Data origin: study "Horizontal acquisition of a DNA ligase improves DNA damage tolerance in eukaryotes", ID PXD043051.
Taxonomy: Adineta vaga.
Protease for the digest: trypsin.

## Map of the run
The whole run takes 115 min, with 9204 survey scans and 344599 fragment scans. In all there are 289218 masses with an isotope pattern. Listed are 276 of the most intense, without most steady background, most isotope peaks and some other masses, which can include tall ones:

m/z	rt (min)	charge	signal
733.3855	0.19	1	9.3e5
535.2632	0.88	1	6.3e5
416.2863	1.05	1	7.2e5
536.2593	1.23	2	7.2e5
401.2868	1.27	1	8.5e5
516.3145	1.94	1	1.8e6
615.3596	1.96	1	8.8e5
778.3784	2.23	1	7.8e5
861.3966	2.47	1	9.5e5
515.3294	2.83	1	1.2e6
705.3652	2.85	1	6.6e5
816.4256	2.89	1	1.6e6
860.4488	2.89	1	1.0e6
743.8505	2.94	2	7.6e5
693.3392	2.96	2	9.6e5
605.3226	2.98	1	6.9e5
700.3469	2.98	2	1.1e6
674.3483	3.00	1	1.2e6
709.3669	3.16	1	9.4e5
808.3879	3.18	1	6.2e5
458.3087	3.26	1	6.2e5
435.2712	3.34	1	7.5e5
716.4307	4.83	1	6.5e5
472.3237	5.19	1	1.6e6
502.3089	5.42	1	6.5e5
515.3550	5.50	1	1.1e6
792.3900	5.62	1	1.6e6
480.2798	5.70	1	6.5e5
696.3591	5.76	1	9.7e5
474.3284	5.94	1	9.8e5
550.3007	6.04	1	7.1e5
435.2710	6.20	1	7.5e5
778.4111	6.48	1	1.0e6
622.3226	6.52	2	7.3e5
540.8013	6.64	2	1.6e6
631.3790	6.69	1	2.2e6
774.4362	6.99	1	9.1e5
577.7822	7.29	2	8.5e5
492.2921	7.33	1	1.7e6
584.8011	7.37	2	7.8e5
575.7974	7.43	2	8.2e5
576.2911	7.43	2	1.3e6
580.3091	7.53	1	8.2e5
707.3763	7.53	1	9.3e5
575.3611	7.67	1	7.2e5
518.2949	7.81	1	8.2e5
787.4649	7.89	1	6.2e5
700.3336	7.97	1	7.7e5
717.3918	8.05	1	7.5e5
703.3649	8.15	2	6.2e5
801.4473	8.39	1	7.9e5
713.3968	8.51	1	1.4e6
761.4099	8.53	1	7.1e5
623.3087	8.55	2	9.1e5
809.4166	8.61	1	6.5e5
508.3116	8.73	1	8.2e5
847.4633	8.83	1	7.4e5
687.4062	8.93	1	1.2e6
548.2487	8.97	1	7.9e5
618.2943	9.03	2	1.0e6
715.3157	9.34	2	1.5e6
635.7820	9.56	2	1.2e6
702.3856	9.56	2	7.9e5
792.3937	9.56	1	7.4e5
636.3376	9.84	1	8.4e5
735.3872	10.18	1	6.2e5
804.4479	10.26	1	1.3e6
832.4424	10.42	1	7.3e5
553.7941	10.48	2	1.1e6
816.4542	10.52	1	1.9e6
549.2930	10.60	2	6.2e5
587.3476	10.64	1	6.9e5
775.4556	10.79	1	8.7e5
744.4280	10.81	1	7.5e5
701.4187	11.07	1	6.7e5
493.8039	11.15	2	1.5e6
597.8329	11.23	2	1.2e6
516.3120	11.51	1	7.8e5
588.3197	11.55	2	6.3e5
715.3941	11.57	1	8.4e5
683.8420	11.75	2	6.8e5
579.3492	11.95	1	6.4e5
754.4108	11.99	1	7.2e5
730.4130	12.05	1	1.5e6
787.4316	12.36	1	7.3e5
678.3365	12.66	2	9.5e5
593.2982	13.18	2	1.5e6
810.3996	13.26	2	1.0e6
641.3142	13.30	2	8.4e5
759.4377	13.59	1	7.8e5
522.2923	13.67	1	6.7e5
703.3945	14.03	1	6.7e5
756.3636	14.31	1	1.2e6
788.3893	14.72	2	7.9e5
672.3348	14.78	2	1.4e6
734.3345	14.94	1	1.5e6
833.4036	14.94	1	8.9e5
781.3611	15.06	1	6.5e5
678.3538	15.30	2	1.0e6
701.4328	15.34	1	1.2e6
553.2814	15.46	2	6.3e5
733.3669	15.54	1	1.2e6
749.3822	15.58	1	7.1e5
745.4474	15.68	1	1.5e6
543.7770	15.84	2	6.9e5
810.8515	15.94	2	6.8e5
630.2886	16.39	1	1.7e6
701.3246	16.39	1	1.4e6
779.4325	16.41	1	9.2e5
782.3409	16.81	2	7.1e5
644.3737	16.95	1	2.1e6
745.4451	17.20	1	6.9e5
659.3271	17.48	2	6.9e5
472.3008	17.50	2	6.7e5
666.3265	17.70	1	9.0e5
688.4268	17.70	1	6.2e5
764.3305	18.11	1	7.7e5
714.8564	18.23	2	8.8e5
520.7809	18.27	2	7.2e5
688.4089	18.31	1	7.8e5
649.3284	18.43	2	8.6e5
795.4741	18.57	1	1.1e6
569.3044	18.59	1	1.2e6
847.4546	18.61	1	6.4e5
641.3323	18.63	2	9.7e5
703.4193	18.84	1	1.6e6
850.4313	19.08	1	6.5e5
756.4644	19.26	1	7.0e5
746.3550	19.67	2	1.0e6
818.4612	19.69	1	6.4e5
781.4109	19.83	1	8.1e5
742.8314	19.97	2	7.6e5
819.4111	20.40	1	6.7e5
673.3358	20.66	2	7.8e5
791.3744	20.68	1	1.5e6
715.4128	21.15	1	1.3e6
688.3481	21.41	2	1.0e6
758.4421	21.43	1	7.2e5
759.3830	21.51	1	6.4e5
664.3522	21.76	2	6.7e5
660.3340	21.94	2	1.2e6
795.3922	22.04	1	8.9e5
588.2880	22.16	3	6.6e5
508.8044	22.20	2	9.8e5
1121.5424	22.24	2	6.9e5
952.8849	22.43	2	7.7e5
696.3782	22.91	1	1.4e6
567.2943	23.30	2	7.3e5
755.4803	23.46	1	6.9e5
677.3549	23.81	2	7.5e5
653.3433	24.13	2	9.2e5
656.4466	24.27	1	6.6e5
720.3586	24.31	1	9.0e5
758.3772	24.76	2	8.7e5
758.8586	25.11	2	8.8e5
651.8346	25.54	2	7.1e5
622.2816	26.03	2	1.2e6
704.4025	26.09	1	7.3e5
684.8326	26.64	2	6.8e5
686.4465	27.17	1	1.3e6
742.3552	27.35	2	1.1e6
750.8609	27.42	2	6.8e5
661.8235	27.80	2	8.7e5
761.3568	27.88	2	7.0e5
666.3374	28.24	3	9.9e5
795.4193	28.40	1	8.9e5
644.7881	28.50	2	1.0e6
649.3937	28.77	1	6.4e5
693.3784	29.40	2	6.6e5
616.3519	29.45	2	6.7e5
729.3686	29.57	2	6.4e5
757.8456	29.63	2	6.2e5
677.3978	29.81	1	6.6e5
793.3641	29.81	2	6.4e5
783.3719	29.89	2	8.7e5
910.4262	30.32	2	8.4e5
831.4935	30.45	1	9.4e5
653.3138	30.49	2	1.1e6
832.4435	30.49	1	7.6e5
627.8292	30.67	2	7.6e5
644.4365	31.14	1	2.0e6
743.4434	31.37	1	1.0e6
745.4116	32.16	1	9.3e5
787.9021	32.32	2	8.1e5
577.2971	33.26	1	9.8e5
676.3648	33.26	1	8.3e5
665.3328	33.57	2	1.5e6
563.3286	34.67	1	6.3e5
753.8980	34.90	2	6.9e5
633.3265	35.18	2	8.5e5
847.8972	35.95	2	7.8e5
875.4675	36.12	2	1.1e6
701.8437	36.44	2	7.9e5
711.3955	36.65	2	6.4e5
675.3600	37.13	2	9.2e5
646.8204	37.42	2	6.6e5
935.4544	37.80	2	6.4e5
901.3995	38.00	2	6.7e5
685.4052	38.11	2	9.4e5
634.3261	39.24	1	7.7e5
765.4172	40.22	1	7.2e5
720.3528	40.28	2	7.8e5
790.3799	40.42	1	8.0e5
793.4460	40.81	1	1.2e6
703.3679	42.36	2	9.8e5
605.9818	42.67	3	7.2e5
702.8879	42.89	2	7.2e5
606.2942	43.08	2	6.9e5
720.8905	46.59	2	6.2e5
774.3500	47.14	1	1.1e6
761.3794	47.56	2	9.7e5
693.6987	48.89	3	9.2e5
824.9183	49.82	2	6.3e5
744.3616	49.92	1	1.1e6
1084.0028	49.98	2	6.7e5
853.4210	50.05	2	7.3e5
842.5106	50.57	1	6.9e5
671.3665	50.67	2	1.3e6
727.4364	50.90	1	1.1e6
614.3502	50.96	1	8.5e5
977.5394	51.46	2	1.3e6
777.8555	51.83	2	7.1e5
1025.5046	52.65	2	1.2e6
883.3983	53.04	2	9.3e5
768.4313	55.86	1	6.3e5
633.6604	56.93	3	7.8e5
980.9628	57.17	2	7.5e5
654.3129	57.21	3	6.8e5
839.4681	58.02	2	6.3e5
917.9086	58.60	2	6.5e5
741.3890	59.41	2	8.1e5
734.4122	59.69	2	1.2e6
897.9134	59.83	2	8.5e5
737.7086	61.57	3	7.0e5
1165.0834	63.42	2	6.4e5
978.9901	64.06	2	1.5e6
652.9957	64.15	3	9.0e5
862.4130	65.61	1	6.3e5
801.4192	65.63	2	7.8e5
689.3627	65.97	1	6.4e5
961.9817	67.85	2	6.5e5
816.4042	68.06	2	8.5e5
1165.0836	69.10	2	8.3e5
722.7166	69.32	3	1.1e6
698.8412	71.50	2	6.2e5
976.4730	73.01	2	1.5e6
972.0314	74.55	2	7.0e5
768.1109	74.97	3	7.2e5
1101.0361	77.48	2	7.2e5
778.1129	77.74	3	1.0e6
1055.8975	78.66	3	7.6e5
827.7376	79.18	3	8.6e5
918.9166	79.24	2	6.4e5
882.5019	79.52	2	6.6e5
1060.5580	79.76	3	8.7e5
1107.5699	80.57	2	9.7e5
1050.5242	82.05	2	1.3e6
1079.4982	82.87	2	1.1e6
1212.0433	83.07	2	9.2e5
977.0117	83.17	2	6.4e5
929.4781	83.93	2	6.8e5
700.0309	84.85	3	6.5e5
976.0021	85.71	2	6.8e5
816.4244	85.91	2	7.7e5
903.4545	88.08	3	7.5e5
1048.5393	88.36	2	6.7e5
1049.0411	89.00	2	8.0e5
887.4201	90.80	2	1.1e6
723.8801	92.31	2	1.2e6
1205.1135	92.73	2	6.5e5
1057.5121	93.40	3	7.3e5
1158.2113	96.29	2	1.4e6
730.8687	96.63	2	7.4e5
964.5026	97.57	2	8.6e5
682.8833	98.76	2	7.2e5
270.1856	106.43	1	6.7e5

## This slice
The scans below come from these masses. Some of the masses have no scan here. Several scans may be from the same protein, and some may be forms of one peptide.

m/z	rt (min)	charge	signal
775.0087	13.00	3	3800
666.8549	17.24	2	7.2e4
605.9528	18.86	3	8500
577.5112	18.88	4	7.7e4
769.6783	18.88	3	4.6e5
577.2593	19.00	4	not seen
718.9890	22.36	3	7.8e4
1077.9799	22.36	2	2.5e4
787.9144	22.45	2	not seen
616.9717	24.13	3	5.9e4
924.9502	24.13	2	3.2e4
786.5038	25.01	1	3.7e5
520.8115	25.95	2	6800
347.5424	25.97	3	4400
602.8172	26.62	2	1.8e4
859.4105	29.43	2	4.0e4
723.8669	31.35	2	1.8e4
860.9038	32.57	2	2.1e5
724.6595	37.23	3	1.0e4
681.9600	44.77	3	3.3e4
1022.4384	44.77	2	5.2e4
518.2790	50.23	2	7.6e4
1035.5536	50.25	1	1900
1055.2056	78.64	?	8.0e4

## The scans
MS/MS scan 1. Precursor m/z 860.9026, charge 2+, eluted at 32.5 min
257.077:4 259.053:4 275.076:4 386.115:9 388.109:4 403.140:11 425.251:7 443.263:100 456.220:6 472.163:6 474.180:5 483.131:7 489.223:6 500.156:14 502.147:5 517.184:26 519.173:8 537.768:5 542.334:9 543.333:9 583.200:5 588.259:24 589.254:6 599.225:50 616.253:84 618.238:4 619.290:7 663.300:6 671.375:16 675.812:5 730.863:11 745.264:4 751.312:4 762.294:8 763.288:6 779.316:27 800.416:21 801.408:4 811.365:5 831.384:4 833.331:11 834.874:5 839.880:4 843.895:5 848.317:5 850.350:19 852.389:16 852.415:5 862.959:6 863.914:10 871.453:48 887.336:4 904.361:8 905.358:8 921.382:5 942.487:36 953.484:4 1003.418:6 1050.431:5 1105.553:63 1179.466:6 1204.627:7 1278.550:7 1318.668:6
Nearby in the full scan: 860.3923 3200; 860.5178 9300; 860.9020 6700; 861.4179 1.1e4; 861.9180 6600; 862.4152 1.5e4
Match: C(+57.02)NQNVYAAEEVPAAGK
Probability correct: 0.99
Runners-up: none found
Interpreted peaks: {"y5": 443.263, "b5": 616.253, "y11": 1105.553, "b5-NH3": 599.225, "y9": 871.453, "y10": 942.487, "b6": 779.316, "b4": 517.184, "a5": 588.259, "y8": 800.416, "b7": 850.350, "y7": 671.375, "prec-NH3^2": 852.389, "b4-NH3": 500.156, "b3": 403.140, "b7-NH3": 833.331, "y6": 542.334, "b3-NH3": 386.115, "b8-NH3 13C": 905.358, "b8-NH3": 904.361, "b6-NH3": 762.294, "b11": 1278.550, "y12": 1204.627, "b10": 1179.466, "y13": 1318.668, "internal-NQNV": 456.220, "b8": 921.382, "b9": 1050.431}

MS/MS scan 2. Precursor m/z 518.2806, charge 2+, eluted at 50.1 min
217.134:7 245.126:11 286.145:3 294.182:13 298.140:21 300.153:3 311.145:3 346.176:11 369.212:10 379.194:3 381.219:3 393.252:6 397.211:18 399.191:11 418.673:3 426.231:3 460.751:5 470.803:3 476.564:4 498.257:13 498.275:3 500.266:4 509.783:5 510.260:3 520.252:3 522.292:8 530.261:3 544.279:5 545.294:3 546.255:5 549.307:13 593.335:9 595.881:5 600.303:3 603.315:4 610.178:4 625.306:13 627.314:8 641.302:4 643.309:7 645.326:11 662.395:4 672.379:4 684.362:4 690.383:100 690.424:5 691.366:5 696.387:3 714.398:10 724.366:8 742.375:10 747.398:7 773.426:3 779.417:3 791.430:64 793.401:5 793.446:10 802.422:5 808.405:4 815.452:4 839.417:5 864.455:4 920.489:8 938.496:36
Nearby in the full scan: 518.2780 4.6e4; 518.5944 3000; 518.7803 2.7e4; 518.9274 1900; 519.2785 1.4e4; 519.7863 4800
Match: PFTPAEVFK
Probability correct: 0.99
Runners-up: none found
Interpreted peaks: {"y6": 690.383, "y7": 791.430, "y8": 938.496, "internal-PAE": 298.140, "internal-PAEV": 397.211, "y2": 294.182, "b6-H2O": 625.306, "b3": 346.176, "b2": 245.126, "b7": 742.375, "y5": 593.335, "y4": 522.292, "y8-H2O": 920.489, "b7-H2O": 724.366, "b6": 643.309, "a2": 217.134, "y3": 393.252, "internal-PAEVF": 544.279, "y8-H2O^2": 460.751, "y6-H2O": 672.379, "internal-AEV": 300.153, "y7-H2O": 773.426}

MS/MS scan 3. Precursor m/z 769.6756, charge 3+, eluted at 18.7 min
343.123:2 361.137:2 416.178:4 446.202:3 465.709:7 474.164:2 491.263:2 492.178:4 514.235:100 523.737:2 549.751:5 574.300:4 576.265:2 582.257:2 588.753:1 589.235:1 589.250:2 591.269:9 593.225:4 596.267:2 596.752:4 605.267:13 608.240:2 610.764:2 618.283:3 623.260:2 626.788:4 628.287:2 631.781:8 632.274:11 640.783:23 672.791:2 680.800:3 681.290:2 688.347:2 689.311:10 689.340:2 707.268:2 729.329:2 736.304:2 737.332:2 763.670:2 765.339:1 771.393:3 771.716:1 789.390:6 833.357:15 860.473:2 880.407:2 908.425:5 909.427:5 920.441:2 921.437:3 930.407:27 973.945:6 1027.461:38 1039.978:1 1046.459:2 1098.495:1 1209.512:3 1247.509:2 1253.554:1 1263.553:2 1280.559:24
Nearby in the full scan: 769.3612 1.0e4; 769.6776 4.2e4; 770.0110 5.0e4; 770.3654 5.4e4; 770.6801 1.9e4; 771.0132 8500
Match: SGSQ(+0.98)MTNKPNYAPPPGAAHHDE
Probability correct: 0.95
Runners-up: none found
Interpreted peaks: {"y10^2": 514.235, "y10": 1027.461, "y9": 930.407, "b12": 1280.559, "b12^2": 640.783, "y8": 833.357, "b11^2": 605.267, "b12-NH3^2": 632.274, "b13^2": 689.311, "b12-H2O^2": 631.781, "y9^2": 465.709, "y18^2": 973.945, "y11^2": 549.751, "y17^2": 908.425, "b6": 593.225, "b11-NH3^2": 596.752, "b5": 492.178, "internal-PNYA": 446.202, "b11": 1209.512, "b13-NH3^2": 680.800, "b4": 361.137, "b7": 707.268, "prec-H2O^3": 763.670, "b4-H2O": 343.123, "b5-H2O": 474.164, "b10": 1046.459, "y7": 736.304, "y5": 608.240, "b14-NH3^2": 729.329, "b10^2": 523.737, "internal-PPPGAA": 491.263, "y11": 1098.495}

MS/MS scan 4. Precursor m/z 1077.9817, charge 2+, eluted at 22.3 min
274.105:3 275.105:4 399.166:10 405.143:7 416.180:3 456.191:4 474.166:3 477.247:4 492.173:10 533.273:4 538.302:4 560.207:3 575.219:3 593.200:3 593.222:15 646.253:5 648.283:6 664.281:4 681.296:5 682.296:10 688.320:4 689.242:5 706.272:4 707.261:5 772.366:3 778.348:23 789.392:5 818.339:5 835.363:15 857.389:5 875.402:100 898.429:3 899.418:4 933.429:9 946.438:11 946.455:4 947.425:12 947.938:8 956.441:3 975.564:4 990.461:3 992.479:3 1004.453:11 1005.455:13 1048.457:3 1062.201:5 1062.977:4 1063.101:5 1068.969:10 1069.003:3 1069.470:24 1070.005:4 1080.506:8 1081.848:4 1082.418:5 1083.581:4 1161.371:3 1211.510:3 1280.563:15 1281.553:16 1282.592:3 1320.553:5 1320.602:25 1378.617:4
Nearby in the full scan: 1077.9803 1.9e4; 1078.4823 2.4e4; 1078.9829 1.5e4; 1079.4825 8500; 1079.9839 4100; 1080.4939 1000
Match: SGSEMTNKPNYAPPPGAGQHD
Probability correct: 0.98
Runners-up: none found
Interpreted peaks: {"y9": 875.402, "y13": 1320.602, "prec-NH3^2": 1069.470, "y8": 778.348, "b8": 835.363, "b12": 1280.563, "b6": 593.222, "y10": 946.438, "prec-H2O^2": 1068.969, "b5": 492.173, "y3": 399.166, "internal-GSEM": 405.143, "y7": 681.296, "b7": 707.261, "b7-H2O": 689.242, "y9-H2O": 857.389, "b8-NH3": 818.339, "internal-PPPGAG": 477.247, "y4": 456.191, "y7-NH3": 664.281, "b6-H2O": 575.219, "internal-GSE": 274.105, "b5-H2O": 474.166}

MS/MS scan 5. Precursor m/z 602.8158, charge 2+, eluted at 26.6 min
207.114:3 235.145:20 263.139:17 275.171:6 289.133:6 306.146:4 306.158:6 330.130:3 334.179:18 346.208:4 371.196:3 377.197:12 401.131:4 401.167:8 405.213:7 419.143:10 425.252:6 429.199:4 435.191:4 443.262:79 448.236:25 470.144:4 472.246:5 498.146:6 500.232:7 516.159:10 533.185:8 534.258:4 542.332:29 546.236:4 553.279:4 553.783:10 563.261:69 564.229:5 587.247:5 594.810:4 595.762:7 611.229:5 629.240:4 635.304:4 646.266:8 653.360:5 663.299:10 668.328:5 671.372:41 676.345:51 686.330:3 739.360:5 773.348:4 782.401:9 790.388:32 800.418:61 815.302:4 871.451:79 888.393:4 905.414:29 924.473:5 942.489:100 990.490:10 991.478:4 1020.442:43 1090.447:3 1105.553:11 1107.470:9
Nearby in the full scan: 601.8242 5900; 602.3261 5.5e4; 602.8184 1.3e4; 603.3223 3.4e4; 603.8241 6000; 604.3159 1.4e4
Against scan 1, the neutral mass is about 516.17 Da lighter. Shared peaks include that scan's y5, y6, y7, y8, y9, y10 and y11. Moved by the same mass: scan 1's b6 to 263.139 (b2 here), b7 to 334.179 (b3 here), b8 to 405.213 (b4 here), b9 to 534.258 (b5 here), b10 to 663.299 (b6 here).
Match: VYAAEEVPAAGK
Probability correct: 0.99
Runners-up: none found
Interpreted peaks: {"y10": 942.489, "y5": 443.262, "y9": 871.451, "y8": 800.418, "y7": 671.372, "y6": 542.332, "a2": 235.145, "b3": 334.179, "b2": 263.139, "y11": 1105.553, "b6": 663.299, "y8-H2O": 782.401, "internal-AAEE": 401.167, "b4": 405.213, "y3": 275.171, "y7-H2O": 653.360, "y10-H2O": 924.473, "y11^2": 553.279, "internal-YAAE": 435.191, "y4": 346.208, "internal-AEEV": 429.199, "a6": 635.304, "internal-YAA": 306.146, "b5": 534.258, "internal-AEE": 330.130}

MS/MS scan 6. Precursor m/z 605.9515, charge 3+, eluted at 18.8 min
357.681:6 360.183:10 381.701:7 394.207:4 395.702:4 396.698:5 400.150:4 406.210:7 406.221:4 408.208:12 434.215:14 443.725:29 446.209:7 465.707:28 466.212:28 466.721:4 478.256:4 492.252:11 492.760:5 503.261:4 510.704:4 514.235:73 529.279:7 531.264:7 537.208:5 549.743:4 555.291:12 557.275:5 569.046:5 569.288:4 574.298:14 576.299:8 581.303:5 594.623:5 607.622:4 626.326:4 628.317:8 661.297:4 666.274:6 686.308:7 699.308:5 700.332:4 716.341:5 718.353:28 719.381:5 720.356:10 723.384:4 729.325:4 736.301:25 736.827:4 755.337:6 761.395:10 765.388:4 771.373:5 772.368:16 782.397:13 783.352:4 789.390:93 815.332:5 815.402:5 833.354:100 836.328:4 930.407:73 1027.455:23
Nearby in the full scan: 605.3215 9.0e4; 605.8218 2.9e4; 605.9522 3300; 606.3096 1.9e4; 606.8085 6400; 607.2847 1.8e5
Against scan 3, the neutral mass is about 491.17 Da lighter. The two peak together, so the shorter may have broken off the longer in the ion source. Recurring here: that scan's y7, y8, y9, y9^2, y10 and y10^2. Shifted by that mass, divided by the ion's charge: scan 3's b10 to 555.291 (b5 here), b11 to 718.353 (b6 here), b12 to 789.390 (b7 here), b13^2 to 443.725 (b8^2 here).
Match: TNKPNYAPPPGAAHHDE
Probability correct: 0.99
Runners-up: none found
Interpreted peaks: {"y8": 833.354, "b7": 789.390, "y9": 930.407, "y10^2": 514.235, "b8^2": 443.725, "y9^2 13C": 466.212, "b6": 718.353, "y9^2": 465.707, "y7": 736.301, "y10": 1027.455, "b7-NH3": 772.368, "internal-PGAAH": 434.215, "b5": 555.291, "b9^2": 492.252, "a7": 761.395, "internal-PPGAAH": 531.264, "b7-H2O": 771.373, "y4": 537.208, "y3": 400.150, "b11^2": 569.288, "y14^2": 736.827, "internal-KPNY": 503.261, "internal-PPGAA": 394.207}

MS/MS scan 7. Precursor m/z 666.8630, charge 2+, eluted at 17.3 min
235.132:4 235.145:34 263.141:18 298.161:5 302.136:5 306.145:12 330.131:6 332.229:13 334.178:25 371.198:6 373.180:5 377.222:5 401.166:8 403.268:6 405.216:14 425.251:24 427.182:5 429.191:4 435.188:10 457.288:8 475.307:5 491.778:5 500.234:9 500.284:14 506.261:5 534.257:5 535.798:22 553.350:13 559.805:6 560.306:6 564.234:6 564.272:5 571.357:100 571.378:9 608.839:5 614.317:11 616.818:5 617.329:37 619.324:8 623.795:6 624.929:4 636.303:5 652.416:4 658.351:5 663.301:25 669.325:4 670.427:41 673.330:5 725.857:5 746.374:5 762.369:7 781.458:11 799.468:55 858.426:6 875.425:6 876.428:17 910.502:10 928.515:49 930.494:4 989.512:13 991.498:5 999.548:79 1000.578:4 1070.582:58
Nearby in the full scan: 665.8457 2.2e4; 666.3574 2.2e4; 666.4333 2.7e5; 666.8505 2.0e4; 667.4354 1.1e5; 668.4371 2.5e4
Against scan 5, this peptide measures about 128.09 Da heavier. The peaks in common include that scan's b2, b3, b4, b5 and b6. Moved by the same mass: scan 5's y3 to 403.268 (y4 here), y5 to 571.357 (y6 here), y6 to 670.427 (y7 here), y7 to 799.468 (y8 here), y8 to 928.515 (y9 here).
Match: VYAAEEVPAAGKK
Probability correct: 0.99
Runners-up: none found
Interpreted peaks: {"y6": 571.357, "y10": 999.548, "y11": 1070.582, "y8": 799.468, "y9": 928.515, "y7": 670.427, "y12^2": 617.329, "a2": 235.145, "b3": 334.178, "b6": 663.301, "internal-PAAGK": 425.251, "y11^2": 535.798, "b2": 263.141, "y10^2": 500.284, "b4": 405.216, "y3": 332.229, "internal-YAA": 306.145, "y8-H2O": 781.458, "y9-H2O": 910.502, "internal-YAAE": 435.188, "internal-AAEE": 401.166, "b7": 762.369, "y4": 403.268, "internal-AEE": 330.131, "a5": 506.261, "b5": 534.257, "a4": 377.222, "prec-NH3^2": 658.351}

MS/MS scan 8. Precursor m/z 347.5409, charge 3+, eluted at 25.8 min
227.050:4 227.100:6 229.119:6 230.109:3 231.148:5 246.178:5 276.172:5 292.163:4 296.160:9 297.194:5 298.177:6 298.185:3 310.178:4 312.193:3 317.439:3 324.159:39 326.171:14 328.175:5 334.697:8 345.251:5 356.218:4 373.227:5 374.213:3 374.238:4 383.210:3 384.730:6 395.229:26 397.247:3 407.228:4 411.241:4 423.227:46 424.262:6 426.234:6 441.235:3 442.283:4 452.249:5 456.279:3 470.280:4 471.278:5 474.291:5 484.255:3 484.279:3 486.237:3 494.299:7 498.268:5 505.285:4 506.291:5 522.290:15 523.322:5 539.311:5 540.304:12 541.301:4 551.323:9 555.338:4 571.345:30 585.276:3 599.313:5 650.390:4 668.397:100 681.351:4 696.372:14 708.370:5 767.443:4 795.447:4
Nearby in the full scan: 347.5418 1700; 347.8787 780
Match: PFKPPEVVK
Probability correct: 0.90
Runners-up: none found
Interpreted peaks: {"y6": 668.397, "internal-PPEV": 423.227, "y5": 571.345, "internal-PPEVV": 522.290, "internal-PEV": 326.171, "b6": 696.372, "y6^2": 334.697, "b3": 373.227, "y2": 246.178, "internal-KPPE": 452.249, "y3": 345.251, "y4": 474.291, "a4": 442.283, "b7": 795.447, "y6-H2O": 650.390, "a7": 767.443, "b4": 470.280, "y4-H2O": 456.279}

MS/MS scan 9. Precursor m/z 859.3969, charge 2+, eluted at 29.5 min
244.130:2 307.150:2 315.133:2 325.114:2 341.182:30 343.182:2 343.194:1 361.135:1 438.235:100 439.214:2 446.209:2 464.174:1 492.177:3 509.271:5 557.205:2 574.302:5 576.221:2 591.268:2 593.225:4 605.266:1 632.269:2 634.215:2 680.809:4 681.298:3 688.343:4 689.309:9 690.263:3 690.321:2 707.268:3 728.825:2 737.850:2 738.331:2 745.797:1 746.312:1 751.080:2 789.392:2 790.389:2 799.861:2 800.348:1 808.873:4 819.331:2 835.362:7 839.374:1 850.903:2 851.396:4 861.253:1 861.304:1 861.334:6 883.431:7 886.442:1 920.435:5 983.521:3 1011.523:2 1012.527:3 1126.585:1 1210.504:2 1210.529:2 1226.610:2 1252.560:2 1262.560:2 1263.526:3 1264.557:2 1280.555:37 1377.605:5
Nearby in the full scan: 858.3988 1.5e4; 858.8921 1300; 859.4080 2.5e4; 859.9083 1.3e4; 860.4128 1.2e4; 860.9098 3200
Against scan 4, this peptide measures about 437.17 Da lighter. Recurring here: that scan's b5, b6, b7, b8 and b12. Shifted by that mass: scan 4's y7 to 244.130 (y3 here), y8 to 341.182 (y4 here), y9 to 438.235 (y5 here), y10 to 509.271 (y6 here), y13 to 883.431 (y9 here).
Match: SGSEMTNKPNYAPPPGA
Probability correct: 0.99
Runners-up: none found
Interpreted peaks: {"y5": 438.235, "b12": 1280.555, "y4": 341.182, "b13^2": 689.309, "b8": 835.362, "y9": 883.431, "y6": 509.271, "b13": 1377.605, "b6": 593.225, "b5": 492.177, "b7": 707.268, "b12-NH3": 1263.526, "y10 13C": 1012.527, "b14-H2O^2": 728.825, "b12-NH3^2": 632.269, "y3": 244.130, "a12": 1252.560, "y10": 1011.523, "y12": 1226.610, "b12-H2O": 1262.560, "b4": 361.135, "b11^2": 605.266}

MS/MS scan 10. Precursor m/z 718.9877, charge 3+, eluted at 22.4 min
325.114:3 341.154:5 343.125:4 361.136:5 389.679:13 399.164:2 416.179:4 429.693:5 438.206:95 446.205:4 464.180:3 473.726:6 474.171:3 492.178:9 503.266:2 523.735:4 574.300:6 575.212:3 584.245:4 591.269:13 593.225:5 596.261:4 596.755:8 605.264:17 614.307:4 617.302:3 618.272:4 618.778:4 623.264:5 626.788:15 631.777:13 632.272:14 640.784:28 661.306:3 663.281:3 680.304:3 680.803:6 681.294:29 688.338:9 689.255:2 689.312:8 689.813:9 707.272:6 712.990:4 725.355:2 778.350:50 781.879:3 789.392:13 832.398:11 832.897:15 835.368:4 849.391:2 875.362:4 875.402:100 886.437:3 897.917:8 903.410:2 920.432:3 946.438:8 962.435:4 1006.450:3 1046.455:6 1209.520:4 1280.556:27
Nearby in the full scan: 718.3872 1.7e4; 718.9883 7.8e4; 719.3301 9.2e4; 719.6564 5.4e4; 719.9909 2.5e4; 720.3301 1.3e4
Same neutral mass as scan 4, in a different charge state and at about the same time. The peaks in common include that scan's b7, b8, b12, y3, y7, y8, y9 and y10.
Match: SGSEMTNKPNYAPPPGAGQHD
Probability correct: 0.99
Runners-up: none found
Interpreted peaks: {"y9": 875.402, "y9^2": 438.206, "y8": 778.350, "y7": 681.294, "b12^2": 640.784, "b12": 1280.556, "b11^2": 605.264, "y16^2 13C": 832.897, "b12-NH3^2": 632.272, "b12-H2O^2": 631.777, "y8^2": 389.679, "y16^2": 832.398, "b5": 492.178, "b13^2 13C": 689.813, "y17^2": 897.917, "b11-NH3^2": 596.755, "b13^2": 689.312, "y10": 946.438, "y10^2": 473.726, "b10": 1046.455, "b7": 707.272, "b13-NH3^2": 680.803, "b6": 593.225, "y7^2": 341.154, "b4": 361.136, "y9-NH3^2": 429.693, "b8": 835.368, "b11": 1209.520, "b4-H2O": 343.125, "internal-PNYA": 446.205, "y18^2": 962.435, "b10^2": 523.735, "prec-H2O^3": 712.990, "b11-H2O^2": 596.261, "y6": 584.245, "b13-H2O^2": 680.304, "y15^2": 781.879, "b6-H2O": 575.212, "b5-H2O": 474.171, "a5": 464.180, "y7-H2O": 663.281, "b7-H2O": 689.255, "internal-KPNY": 503.266, "y3": 399.164}

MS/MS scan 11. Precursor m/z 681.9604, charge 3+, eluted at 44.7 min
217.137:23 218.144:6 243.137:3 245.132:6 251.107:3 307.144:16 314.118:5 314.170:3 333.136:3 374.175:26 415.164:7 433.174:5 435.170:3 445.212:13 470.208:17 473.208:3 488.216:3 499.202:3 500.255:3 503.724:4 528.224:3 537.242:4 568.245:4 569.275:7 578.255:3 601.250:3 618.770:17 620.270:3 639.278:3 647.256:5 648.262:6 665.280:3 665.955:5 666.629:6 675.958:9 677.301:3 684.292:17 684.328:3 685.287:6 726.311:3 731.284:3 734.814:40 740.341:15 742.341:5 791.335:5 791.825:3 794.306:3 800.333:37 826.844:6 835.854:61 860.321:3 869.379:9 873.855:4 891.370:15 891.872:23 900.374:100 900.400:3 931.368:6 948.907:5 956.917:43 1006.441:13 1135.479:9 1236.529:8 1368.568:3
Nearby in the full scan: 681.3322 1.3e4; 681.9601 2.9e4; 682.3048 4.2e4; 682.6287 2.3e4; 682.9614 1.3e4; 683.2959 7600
Match: MLEAMTM(+15.99)AEHEGQVYC(+57.02)K
Probability correct: 0.85
Runners-up: MLEAMTMAEH(+15.99)EGQVYC(+57.02)K - 0.15
The fragments leave the site open.
Interpreted peaks, assuming the first: {"y15^2": 900.374, "y14^2": 835.854, "y16^2": 956.917, "y12^2": 734.814, "y13^2": 800.333, "b3": 374.175, "y15-H2O^2 13C": 891.872, "a2": 217.137, "y11^2": 684.292, "y3": 470.208, "y2": 307.144, "y15-H2O^2": 891.370, "b4": 445.212, "prec-H2O^3": 675.958, "y4": 569.275, "b2": 245.132, "y14-H2O^2": 826.844, "internal-EAMT": 433.174, "y13-H2O^2": 791.335, "y13-NH3^2": 791.825, "b6": 677.301, "internal-LEA": 314.170}

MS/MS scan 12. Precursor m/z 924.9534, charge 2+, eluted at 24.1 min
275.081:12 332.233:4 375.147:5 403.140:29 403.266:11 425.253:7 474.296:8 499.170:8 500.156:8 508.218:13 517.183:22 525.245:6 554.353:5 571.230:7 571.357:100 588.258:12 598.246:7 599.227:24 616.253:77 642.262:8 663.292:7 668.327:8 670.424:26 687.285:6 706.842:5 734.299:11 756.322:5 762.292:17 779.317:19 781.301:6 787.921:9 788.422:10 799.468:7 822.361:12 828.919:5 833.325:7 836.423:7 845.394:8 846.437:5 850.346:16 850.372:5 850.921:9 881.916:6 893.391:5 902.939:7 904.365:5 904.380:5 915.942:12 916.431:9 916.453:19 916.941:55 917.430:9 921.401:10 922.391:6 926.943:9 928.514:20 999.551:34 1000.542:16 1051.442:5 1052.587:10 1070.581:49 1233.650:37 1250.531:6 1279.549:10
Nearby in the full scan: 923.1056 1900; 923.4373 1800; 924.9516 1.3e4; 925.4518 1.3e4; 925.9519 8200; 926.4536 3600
Compared with scan 1, the neutral mass is about 128.10 Da heavier. Recurring here: that scan's b3, b4, b5, b6, b7 and b8. Shifted by that mass: that scan's y5 to 571.357 (y6 here), y6 to 670.424 (y7 here), y7 to 799.468 (y8 here), y8 to 928.514 (y9 here), y9 to 999.551 (y10 here).
Match: C(+57.02)NQNVYAAEEVPAAGKK
Probability correct: 0.99
Runners-up: none found
Interpreted peaks: {"y6": 571.357, "b5": 616.253, "y11": 1070.581, "y12": 1233.650, "y10": 999.551, "b3": 403.140, "y7": 670.424, "b5-NH3": 599.227, "b4": 517.183, "y9": 928.514, "b6": 779.317, "b6-NH3": 762.292, "b7": 850.346, "prec-H2O^2": 915.942, "a5": 588.258, "a7": 822.361, "b2": 275.081, "y4": 403.266, "b8": 921.401, "y15^2 13C": 788.422, "y11-H2O": 1052.587, "prec-NH3^2": 916.431, "y15^2": 787.921, "y5": 474.296, "b4-H2O": 499.170, "b4-NH3": 500.156, "b5-H2O": 598.246, "b7-NH3": 833.325, "internal-PAAGK": 425.253, "y8": 799.468, "y16-NH3^2": 836.423, "b8-NH3": 904.365, "a3": 375.147, "a8": 893.391, "y3": 332.233}

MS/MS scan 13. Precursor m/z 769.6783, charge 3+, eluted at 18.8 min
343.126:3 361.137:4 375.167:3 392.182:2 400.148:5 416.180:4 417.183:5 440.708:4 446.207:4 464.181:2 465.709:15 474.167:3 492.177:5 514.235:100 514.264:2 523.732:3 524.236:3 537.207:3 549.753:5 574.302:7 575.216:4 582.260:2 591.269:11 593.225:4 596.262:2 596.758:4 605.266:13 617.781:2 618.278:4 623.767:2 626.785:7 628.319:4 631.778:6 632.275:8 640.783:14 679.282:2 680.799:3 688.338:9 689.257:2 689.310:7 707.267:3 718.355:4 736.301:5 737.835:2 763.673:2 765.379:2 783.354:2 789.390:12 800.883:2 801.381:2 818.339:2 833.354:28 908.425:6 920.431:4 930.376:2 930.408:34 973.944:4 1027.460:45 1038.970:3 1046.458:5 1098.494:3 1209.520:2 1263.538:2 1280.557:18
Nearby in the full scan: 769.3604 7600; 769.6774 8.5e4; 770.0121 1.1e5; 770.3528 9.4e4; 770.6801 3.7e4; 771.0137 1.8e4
The same precursor as scan 3 and at about the same time. Shared peaks include scan 3's y9, y9^2, y10, y10^2, y11, y11^2, y17^2 and y18^2.
Match: SGSQ(+0.98)MTNKPNYAPPPGAAHHDE
Probability correct: 0.95
Runners-up: none found
Interpreted peaks: {"y10^2": 514.235, "y10": 1027.460, "y9": 930.408, "y8": 833.354, "b12": 1280.557, "y9^2": 465.709, "b12^2": 640.783, "b11^2": 605.266, "b12-NH3^2": 632.275, "b13^2": 689.310, "y17^2": 908.425, "b12-H2O^2": 631.778, "b5": 492.177, "y11^2": 549.753, "y3": 400.148, "b10": 1046.458, "y7": 736.301, "y8^2": 417.183, "y18^2": 973.944, "b6": 593.225, "b11-NH3^2": 596.758, "internal-PNYA": 446.207, "b6-H2O": 575.216, "b4": 361.137, "b7": 707.267, "b5-H2O": 474.167, "y4": 537.207, "y11": 1098.494, "b13-NH3^2": 680.799, "b10^2 13C": 524.236, "b4-H2O": 343.126, "internal-PNY": 375.167, "b10^2": 523.732, "b7-H2O": 689.257, "b8-NH3": 818.339, "y6": 679.282, "b12-NH3": 1263.538, "b11-H2O^2": 596.262, "y15^2 13C": 801.381, "b14^2": 737.835, "b11": 1209.520, "a5": 464.181, "prec-H2O^3": 763.673, "y15^2": 800.883}

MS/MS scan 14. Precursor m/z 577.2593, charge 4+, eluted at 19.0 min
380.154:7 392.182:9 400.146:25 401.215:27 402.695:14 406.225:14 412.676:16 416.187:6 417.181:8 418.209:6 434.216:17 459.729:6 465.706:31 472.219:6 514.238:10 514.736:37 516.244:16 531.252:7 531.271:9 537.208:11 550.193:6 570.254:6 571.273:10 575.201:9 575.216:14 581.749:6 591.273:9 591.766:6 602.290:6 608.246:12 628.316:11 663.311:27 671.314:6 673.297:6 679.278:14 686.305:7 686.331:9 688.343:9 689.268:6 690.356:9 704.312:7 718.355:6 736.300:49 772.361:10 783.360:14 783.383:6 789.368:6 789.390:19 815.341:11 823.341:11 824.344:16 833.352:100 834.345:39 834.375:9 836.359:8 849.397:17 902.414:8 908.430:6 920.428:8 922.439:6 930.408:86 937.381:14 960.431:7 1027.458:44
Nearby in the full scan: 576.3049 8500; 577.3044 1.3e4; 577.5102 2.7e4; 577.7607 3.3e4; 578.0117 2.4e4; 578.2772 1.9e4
Against scan 3, this peptide measures about 1.00 Da lighter. The peaks in common include scan 3's y5, y7, y8, y9, y9^2, y10, y10^2 and y17^2.
Match: SGSQMTNKPNYAPPPGAAHHDE
Probability correct: 0.90
Runners-up: none found
Interpreted peaks: {"y8": 833.352, "y9": 930.408, "y7": 736.300, "y10": 1027.458, "b10-NH3^2": 514.736, "y9^2": 465.706, "y3": 400.146, "internal-PGAAH": 434.216, "y16-NH3^2": 849.397, "y6": 679.278, "b6-NH3": 575.216, "y5": 608.246, "y8-H2O": 815.341, "y4": 537.208, "y10^2": 514.238, "internal-PGAAHH": 571.273, "internal-PPGAAH": 531.271, "b8": 834.375, "y8^2": 417.181, "y17^2": 908.430, "b7-NH3": 689.268}
Probable co-eluting peptide: ESNC(+57.02)FDPER [z=2] - y3 401.215, y4 516.244, y5 663.311, y6 823.341, y7 937.381

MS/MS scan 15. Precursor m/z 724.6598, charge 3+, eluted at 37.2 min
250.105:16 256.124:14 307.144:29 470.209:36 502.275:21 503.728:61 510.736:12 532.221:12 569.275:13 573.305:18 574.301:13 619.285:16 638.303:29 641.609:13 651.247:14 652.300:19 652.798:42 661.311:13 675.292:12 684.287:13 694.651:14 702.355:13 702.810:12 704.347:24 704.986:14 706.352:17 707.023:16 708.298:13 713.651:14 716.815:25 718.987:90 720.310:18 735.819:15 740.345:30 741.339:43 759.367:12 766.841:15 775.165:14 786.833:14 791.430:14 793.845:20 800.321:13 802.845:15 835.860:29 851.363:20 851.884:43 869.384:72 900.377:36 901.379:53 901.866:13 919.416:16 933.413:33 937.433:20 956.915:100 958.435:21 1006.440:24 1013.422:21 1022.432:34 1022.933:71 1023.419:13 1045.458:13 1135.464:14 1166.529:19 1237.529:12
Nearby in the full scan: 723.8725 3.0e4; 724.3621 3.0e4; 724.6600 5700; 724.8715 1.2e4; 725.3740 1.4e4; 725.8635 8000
Against scan 11, the neutral mass is about 128.10 Da heavier. Shared peaks include scan 11's y2, y3, y4, y11^2, y13^2, y14^2, y15^2 and y16^2. Moved by the same mass: that scan's b3 to 502.275 (b4 here), b4 to 573.305 (b5 here).
Match: KMLEAMTM(+15.99)AEHEGQVYC(+57.02)K
Probability correct: 0.98
Runners-up: none found
Interpreted peaks: {"y16^2": 956.915, "prec-NH3^3": 718.987, "y17^2 13C": 1022.933, "b9-NH3^2": 503.728, "b15^2": 851.884, "y3": 470.209, "y15^2": 900.377, "y17^2": 1022.432, "b16^2": 933.413, "y14^2": 835.860, "y2": 307.144, "b9-NH3": 1006.440, "b6": 704.347, "b17^2": 1013.422, "b4": 502.275, "b14-NH3^2": 793.845, "b5": 573.305, "b10-NH3": 1135.464, "y13^2": 800.321, "y4": 569.275, "y11^2": 684.287, "y8^2": 510.736, "y11-H2O^2": 675.292}

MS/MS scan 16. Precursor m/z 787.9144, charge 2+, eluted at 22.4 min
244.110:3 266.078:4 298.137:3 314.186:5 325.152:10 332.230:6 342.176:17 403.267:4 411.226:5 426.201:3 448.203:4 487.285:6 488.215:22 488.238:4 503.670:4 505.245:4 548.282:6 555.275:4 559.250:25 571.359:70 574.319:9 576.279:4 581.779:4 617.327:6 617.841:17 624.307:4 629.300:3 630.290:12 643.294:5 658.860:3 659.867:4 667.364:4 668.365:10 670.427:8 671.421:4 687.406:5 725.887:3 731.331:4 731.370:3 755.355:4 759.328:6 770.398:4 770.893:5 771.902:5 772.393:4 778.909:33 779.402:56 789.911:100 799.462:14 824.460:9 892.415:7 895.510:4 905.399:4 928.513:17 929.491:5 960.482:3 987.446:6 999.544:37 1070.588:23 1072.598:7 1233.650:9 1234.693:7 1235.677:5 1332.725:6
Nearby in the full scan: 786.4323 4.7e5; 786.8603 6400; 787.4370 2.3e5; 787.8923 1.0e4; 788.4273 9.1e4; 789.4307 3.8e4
Compared with scan 7, the neutral mass is about 242.10 Da heavier. The peaks in common include that scan's y4, y6, y7, y8, y9, y10, y11 and y12^2. Shifted by that mass: scan 7's b2 to 505.245 (b4 here), b3 to 576.279 (b5 here), b6 to 905.399 (b8 here).
Match: QNVYAAEEVPAAGKK
Probability correct: 0.99
Runners-up: none found
Interpreted peaks: {"y6": 571.359, "prec-NH3^2": 779.402, "y10": 999.544, "prec-H2O^2": 778.909, "b5-NH3": 559.250, "y11": 1070.588, "b4-NH3": 488.215, "b3": 342.176, "y9": 928.513, "y8": 799.462, "b6-NH3": 630.290, "b3-NH3": 325.152, "y12": 1233.650, "y7": 670.427, "y13": 1332.725, "b7-NH3": 759.328, "y3": 332.230, "b9-NH3": 987.446, "a5": 548.282, "y12^2": 617.327, "a3": 314.186, "y4": 403.267, "b8": 905.399, "b5": 576.279, "b4": 505.245, "b6-H2O": 629.300}

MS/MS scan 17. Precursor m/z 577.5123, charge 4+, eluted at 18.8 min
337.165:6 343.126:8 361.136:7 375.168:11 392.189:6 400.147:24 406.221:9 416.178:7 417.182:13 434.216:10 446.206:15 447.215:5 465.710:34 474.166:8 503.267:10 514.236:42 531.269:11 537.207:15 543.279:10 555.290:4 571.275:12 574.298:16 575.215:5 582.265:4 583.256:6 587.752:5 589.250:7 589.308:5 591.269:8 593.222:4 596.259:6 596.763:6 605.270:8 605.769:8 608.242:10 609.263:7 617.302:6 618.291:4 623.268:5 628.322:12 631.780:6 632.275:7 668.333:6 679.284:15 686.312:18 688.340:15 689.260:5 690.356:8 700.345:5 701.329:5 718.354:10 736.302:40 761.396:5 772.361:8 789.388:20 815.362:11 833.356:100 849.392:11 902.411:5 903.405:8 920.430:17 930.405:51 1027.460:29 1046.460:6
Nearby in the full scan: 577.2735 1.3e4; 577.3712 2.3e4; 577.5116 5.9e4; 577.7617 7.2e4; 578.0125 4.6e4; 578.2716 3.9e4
The same neutral mass as scan 13, in a different charge state and at about the same time. Shared peaks include scan 13's y6, y7, y8, y8^2, y9, y9^2, y10 and y10^2.
Match: SGSQ(+0.98)MTNKPNYAPPPGAAHHDE
Probability correct: 0.90
Runners-up: none found
Interpreted peaks: {"y8": 833.356, "y9": 930.405, "y10^2": 514.236, "y7": 736.302, "y9^2": 465.710, "y10": 1027.460, "y3": 400.147, "y4": 537.207, "internal-PNYA": 446.206, "y6": 679.284, "y8^2": 417.182, "internal-PGAAHH": 571.275, "internal-PNY": 375.168, "y16-NH3^2": 849.392, "internal-PPGAAH": 531.269, "y5": 608.242, "internal-PGAAH": 434.216, "b11^2 13C": 605.769, "b11^2": 605.270, "b4-H2O": 343.126, "b5-H2O": 474.166, "b12-NH3^2": 632.275, "b4": 361.136, "b12-H2O^2": 631.780, "b10": 1046.460, "internal-GAAH": 337.165, "b11-H2O^2 13C": 596.763, "b11-H2O^2": 596.259, "b7-H2O": 689.260, "b6-H2O": 575.215, "b6": 593.222}

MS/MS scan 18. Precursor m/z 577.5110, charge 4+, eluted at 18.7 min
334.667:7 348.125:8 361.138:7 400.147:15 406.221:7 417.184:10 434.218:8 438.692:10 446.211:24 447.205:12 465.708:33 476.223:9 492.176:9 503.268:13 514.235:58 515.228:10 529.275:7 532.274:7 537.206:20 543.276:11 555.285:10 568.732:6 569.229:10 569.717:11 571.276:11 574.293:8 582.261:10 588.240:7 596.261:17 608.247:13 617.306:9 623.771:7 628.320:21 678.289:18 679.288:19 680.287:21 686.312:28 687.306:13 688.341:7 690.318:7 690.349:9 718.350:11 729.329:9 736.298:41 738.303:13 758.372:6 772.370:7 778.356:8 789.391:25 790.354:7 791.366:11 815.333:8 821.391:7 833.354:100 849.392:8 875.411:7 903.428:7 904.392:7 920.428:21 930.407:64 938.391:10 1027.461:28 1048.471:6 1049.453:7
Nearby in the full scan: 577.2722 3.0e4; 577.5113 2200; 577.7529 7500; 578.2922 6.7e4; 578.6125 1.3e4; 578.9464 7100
The same neutral mass as scan 13, at another charge and at about the same time. Shared peaks include that scan's y6, y7, y8, y8^2, y9, y9^2, y10 and y10^2.
Match: SGSQ(+0.98)MTNKPNYAPPPGAAHHDE
Probability correct: 0.55
Runners-up: SGSQMTNKPNYAPPPGAAHHDE picked at isotope +1 - 0.20; SGSQMTN(+0.98)KPNYAPPPGAAHHDE - 0.05; SGSQMTNKPN(+0.98)YAPPPGAAHHDE - 0.05; another sequence or form - 0.15
Interpreted peaks, assuming the first: {"y8": 833.354, "y9": 930.407, "y10^2": 514.235, "y7": 736.298, "y9^2": 465.708, "y10": 1027.461, "y4": 537.206, "y6": 679.288, "b11-H2O^2": 596.261, "y3": 400.147, "y5": 608.247, "internal-PGAAHH": 571.276, "y8^2": 417.184, "b5": 492.176, "b14-NH3^2": 729.329, "y16-NH3^2": 849.392, "internal-PGAAH": 434.218, "internal-SQ(+0.98)M": 348.125, "b4": 361.138}

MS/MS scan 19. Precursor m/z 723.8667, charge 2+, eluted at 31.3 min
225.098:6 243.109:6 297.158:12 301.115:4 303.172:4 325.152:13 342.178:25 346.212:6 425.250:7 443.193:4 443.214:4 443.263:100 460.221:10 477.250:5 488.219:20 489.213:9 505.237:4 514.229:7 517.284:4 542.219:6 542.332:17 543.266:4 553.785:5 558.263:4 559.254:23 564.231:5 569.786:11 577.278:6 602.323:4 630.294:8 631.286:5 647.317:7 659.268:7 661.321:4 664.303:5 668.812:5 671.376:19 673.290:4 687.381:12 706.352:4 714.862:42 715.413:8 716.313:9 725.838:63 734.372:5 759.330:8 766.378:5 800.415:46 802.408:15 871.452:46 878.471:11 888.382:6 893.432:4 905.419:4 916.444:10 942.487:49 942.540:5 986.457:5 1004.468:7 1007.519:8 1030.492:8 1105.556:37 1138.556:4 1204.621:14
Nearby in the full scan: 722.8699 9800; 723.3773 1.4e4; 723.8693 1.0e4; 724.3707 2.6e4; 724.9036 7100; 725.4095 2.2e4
Against scan 16, the neutral mass is about 128.10 Da lighter. Shared peaks include that scan's b3 and b4. Moved by the same mass: that scan's y6 to 443.263 (y5 here), y7 to 542.332 (y6 here), y8 to 671.376 (y7 here), y9 to 800.415 (y8 here), y10 to 871.452 (y9 here).
Match: QNVYAAEEVPAAGK
Probability correct: 0.99
Runners-up: none found
Interpreted peaks: {"y5": 443.263, "y10": 942.487, "y8": 800.415, "y9": 871.452, "prec-H2O^2": 714.862, "y11": 1105.556, "b3": 342.178, "b5-NH3": 559.254, "b4-NH3": 488.219, "y7": 671.376, "y6": 542.332, "y12": 1204.621, "b3-NH3": 325.152, "internal-PAAG": 297.158, "b6-NH3": 630.294, "b7-NH3": 759.330, "b6": 647.317, "b9": 1004.468, "b8-NH3": 888.382, "y4": 346.212, "b2": 243.109, "b2-H2O": 225.098, "b9-H2O": 986.457, "a4": 477.250, "b4": 505.237, "b5-H2O": 558.263}

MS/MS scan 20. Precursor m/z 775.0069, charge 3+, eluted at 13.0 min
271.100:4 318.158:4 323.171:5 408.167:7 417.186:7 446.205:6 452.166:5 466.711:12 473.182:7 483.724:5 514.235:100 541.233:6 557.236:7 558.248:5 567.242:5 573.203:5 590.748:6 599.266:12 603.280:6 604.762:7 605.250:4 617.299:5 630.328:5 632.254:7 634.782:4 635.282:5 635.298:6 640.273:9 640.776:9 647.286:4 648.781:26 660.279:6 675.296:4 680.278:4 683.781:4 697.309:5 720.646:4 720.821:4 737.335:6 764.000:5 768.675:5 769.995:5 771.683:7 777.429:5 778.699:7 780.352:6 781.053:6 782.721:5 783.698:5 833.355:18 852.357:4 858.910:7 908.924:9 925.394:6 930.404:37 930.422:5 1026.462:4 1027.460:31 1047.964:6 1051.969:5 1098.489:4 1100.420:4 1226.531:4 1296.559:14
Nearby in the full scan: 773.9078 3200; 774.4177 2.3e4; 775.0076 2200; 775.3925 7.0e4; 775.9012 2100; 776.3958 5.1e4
Relative to scan 17, this peptide measures about 15.98 Da heavier. Recurring here: that scan's y8, y8^2, y9, y10 and y10^2.
Match: SGSQM(+15.99)TNKPN(+0.98)YAPPPGAAHHDE
Probability correct: 0.50
Runners-up: SGSQM(+15.99)TN(+0.98)KPNYAPPPGAAHHDE - 0.30; another sequence or form - 0.20
The fragments leave the site open.
Interpreted peaks, assuming the first: {"y10^2": 514.235, "y9": 930.404, "y10": 1027.460, "b12^2": 648.781, "y8": 833.355, "b12": 1296.559, "b12-NH3^2 13C": 640.776, "y17^2": 908.924, "b12-NH3^2": 640.273, "y8^2": 417.186, "y14^2": 737.335, "b13^2": 697.309, "internal-PPGA": 323.171, "y13-NH3^2": 680.278, "y11": 1098.489}

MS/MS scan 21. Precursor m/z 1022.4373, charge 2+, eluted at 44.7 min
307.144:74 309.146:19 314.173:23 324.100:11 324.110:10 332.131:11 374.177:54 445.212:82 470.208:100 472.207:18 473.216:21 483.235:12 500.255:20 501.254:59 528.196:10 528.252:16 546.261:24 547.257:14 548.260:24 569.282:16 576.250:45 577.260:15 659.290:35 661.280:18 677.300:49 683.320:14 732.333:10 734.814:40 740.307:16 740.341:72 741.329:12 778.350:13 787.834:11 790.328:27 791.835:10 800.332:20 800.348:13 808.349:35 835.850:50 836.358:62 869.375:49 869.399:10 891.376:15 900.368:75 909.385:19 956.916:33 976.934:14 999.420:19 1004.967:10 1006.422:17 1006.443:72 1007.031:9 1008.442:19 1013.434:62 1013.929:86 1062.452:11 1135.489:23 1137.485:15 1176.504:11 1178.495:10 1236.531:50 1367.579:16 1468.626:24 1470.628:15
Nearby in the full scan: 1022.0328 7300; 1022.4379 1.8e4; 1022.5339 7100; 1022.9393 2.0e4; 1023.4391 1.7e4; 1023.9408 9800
The same neutral mass as scan 11, in a different charge state and at about the same time. A modification may sit on another residue here, which would move the fragments between the two sites. The peaks in common include scan 11's y2, y3, y4, y12^2, y13^2, y14^2, y15^2 and y16^2.
Match: MLEAMTMAEH(+15.99)EGQVYC(+57.02)K
Probability correct: 0.95
Runners-up: none found
Interpreted peaks: {"y3": 470.208, "prec-NH3^2": 1013.929, "b4": 445.212, "y15^2": 900.368, "y2": 307.144, "y14^2 13C": 836.358, "prec-H2O^2": 1013.434, "b3": 374.177, "y14^2": 835.850, "y10": 1236.531, "b15^2": 869.375, "b6": 677.300, "b5": 576.250, "y12^2": 734.814, "b6-H2O": 659.290, "b7": 808.349, "y16^2": 956.916, "b7-H2O": 790.328, "a5": 548.260, "y12": 1468.626, "internal-LEA": 314.173, "y13^2": 800.332, "y4": 569.282, "y11": 1367.579, "y15-H2O^2": 891.376, "internal-YC(+57.02)": 324.100, "b14^2": 787.834, "y13-NH3^2": 791.835}

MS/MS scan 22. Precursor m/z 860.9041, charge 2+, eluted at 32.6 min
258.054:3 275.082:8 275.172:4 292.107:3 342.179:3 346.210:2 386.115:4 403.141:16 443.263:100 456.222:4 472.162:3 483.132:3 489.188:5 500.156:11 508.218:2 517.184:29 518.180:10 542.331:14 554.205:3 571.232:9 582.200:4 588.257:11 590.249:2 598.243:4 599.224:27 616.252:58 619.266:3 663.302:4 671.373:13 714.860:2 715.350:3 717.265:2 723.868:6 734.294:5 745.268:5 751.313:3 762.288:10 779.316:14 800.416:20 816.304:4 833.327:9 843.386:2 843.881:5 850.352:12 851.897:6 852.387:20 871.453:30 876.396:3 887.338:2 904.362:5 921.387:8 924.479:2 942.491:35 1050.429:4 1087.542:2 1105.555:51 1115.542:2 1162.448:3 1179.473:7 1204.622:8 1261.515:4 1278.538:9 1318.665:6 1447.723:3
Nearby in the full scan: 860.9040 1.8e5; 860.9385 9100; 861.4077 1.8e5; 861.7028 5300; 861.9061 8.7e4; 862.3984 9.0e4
The same precursor as scan 1 and at about the same time. Shared peaks include that scan's y6, y7, y8, y9, y10, y11, y12 and y13.
Match: C(+57.02)NQNVYAAEEVPAAGK
Probability correct: 0.99
Runners-up: none found
Interpreted peaks: {"y5": 443.263, "b5": 616.252, "y11": 1105.555, "y10": 942.491, "y9": 871.453, "b4": 517.184, "b5-NH3": 599.224, "y8": 800.416, "prec-NH3^2": 852.387, "b3": 403.141, "y6": 542.331, "b6": 779.316, "y7": 671.373, "b7": 850.352, "b4-NH3": 500.156, "a5": 588.257, "b6-NH3": 762.288, "b7-NH3": 833.327, "b11": 1278.538, "y12": 1204.622, "b2": 275.082, "b8": 921.387, "b10": 1179.473, "y13": 1318.665, "y14^2": 723.868, "prec-H2O^2": 851.897, "a4": 489.188, "b8-NH3": 904.362, "b5-H2O": 598.243, "y3": 275.172, "b9": 1050.429, "b11-NH3": 1261.515, "internal-NQNV": 456.222, "b3-NH3": 386.115, "y14-NH3^2": 715.350, "b2-NH3": 258.054, "internal-QNV": 342.179, "b10-NH3": 1162.448, "y14-H2O^2": 714.860, "y4": 346.210, "y11-H2O": 1087.542, "y10-H2O": 924.479}

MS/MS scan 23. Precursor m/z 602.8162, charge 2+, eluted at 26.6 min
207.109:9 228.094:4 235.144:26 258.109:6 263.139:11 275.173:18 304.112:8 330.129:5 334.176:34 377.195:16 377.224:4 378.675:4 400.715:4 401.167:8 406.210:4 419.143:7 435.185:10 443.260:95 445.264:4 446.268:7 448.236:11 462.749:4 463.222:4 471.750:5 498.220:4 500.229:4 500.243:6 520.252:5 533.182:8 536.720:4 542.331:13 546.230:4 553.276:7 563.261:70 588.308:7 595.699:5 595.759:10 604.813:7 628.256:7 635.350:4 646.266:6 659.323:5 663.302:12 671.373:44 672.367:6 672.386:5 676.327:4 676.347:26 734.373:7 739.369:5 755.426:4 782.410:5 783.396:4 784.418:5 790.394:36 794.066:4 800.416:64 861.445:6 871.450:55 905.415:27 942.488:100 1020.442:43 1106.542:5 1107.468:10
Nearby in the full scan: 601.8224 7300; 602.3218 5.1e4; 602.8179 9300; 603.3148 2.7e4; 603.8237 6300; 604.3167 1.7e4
Same precursor as scan 5 and at about the same time. Shared peaks include scan 5's y3, y5, y6, y7, y8, y9, y10 and y11^2.
Match: VYAAEEVPAAGK
Probability correct: 0.99
Runners-up: none found
Interpreted peaks: {"y10": 942.488, "y5": 443.260, "y8": 800.416, "y9": 871.450, "y7": 671.373, "b3": 334.176, "a2": 235.144, "y3": 275.173, "y6": 542.331, "b6": 663.302, "b2": 263.139, "internal-YAAE": 435.185, "internal-AAEE": 401.167, "y11^2": 553.276, "internal-AEE": 330.129, "y10^2": 471.750, "y8-H2O": 782.410, "y10-H2O^2": 462.749, "y8-NH3": 783.396, "y8^2": 400.715}

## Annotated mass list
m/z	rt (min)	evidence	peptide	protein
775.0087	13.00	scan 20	SGSQM(+15.99)TNKPN(+0.98)YAPPPGAAHHDE (uncertain)	a variant or close relative of LIM zinc-binding domain-containing protein (A0A814SZD4), if the peptide is right
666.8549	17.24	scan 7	VYAAEEVPAAGKK	a variant or close relative of LIM zinc-binding domain-containing protein (A0A814SZD4)
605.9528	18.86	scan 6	TNKPNYAPPPGAAHHDE	a variant or close relative of LIM zinc-binding domain-containing protein (A0A814SZD4)
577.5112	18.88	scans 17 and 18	SGSQ(+0.98)MTNKPNYAPPPGAAHHDE	a variant or close relative of LIM zinc-binding domain-containing protein (A0A814SZD4)
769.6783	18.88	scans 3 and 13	SGSQ(+0.98)MTNKPNYAPPPGAAHHDE	a variant or close relative of LIM zinc-binding domain-containing protein (A0A814SZD4)
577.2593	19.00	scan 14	SGSQMTNKPNYAPPPGAAHHDE	a variant or close relative of LIM zinc-binding domain-containing protein (A0A814SZD4)
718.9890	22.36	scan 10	SGSEMTNKPNYAPPPGAGQHD	a variant or close relative of LIM zinc-binding domain-containing protein (A0A814SZD4)
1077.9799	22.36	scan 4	SGSEMTNKPNYAPPPGAGQHD	a variant or close relative of LIM zinc-binding domain-containing protein (A0A814SZD4)
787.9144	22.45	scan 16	QNVYAAEEVPAAGKK	a variant or close relative of LIM zinc-binding domain-containing protein (A0A814SZD4)
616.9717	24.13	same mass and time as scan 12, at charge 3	C(+57.02)NQNVYAAEEVPAAGKK	a variant or close relative of LIM zinc-binding domain-containing protein (A0A814SZD4)
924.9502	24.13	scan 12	C(+57.02)NQNVYAAEEVPAAGKK	a variant or close relative of LIM zinc-binding domain-containing protein (A0A814SZD4)
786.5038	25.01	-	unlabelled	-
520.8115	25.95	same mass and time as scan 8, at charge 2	PFKPPEVVK	a variant or close relative of LIM zinc-binding domain-containing protein (A0A814SZD4)
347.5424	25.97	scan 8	PFKPPEVVK	a variant or close relative of LIM zinc-binding domain-containing protein (A0A814SZD4)
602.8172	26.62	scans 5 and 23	VYAAEEVPAAGK	a variant or close relative of LIM zinc-binding domain-containing protein (A0A814SZD4)
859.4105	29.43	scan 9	SGSEMTNKPNYAPPPGA	a variant or close relative of LIM zinc-binding domain-containing protein (A0A814SZD4)
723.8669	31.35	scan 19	QNVYAAEEVPAAGK	a variant or close relative of LIM zinc-binding domain-containing protein (A0A814SZD4)
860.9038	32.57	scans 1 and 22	C(+57.02)NQNVYAAEEVPAAGK	a variant or close relative of LIM zinc-binding domain-containing protein (A0A814SZD4)
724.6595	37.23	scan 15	KMLEAMTM(+15.99)AEHEGQVYC(+57.02)K	a variant or close relative of LIM zinc-binding domain-containing protein (A0A814SZD4)
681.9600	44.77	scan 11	MLEAMTM(+15.99)AEHEGQVYC(+57.02)K (site uncertain)	a variant or close relative of LIM zinc-binding domain-containing protein (A0A814SZD4)
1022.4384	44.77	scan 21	MLEAMTMAEH(+15.99)EGQVYC(+57.02)K	a variant or close relative of LIM zinc-binding domain-containing protein (A0A814SZD4)
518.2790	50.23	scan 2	PFTPAEVFK	LIM zinc-binding domain-containing protein (A0A814SZD4)
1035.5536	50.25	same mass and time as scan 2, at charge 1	PFTPAEVFK	LIM zinc-binding domain-containing protein (A0A814SZD4)
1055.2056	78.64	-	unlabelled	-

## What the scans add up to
- Scans 1, 2, 3, 4, 5, 6, 7, 8, 9, 10, 11, 12, 13, 14, 15, 16, 17, 18, 19, 21, 22 and 23: 14 peptides of LIM zinc-binding domain-containing protein (EDS130_LOCUS13310, A0A814SZD4, Adineta ricciae) or of its close relatives. Scan 20 may belong here too.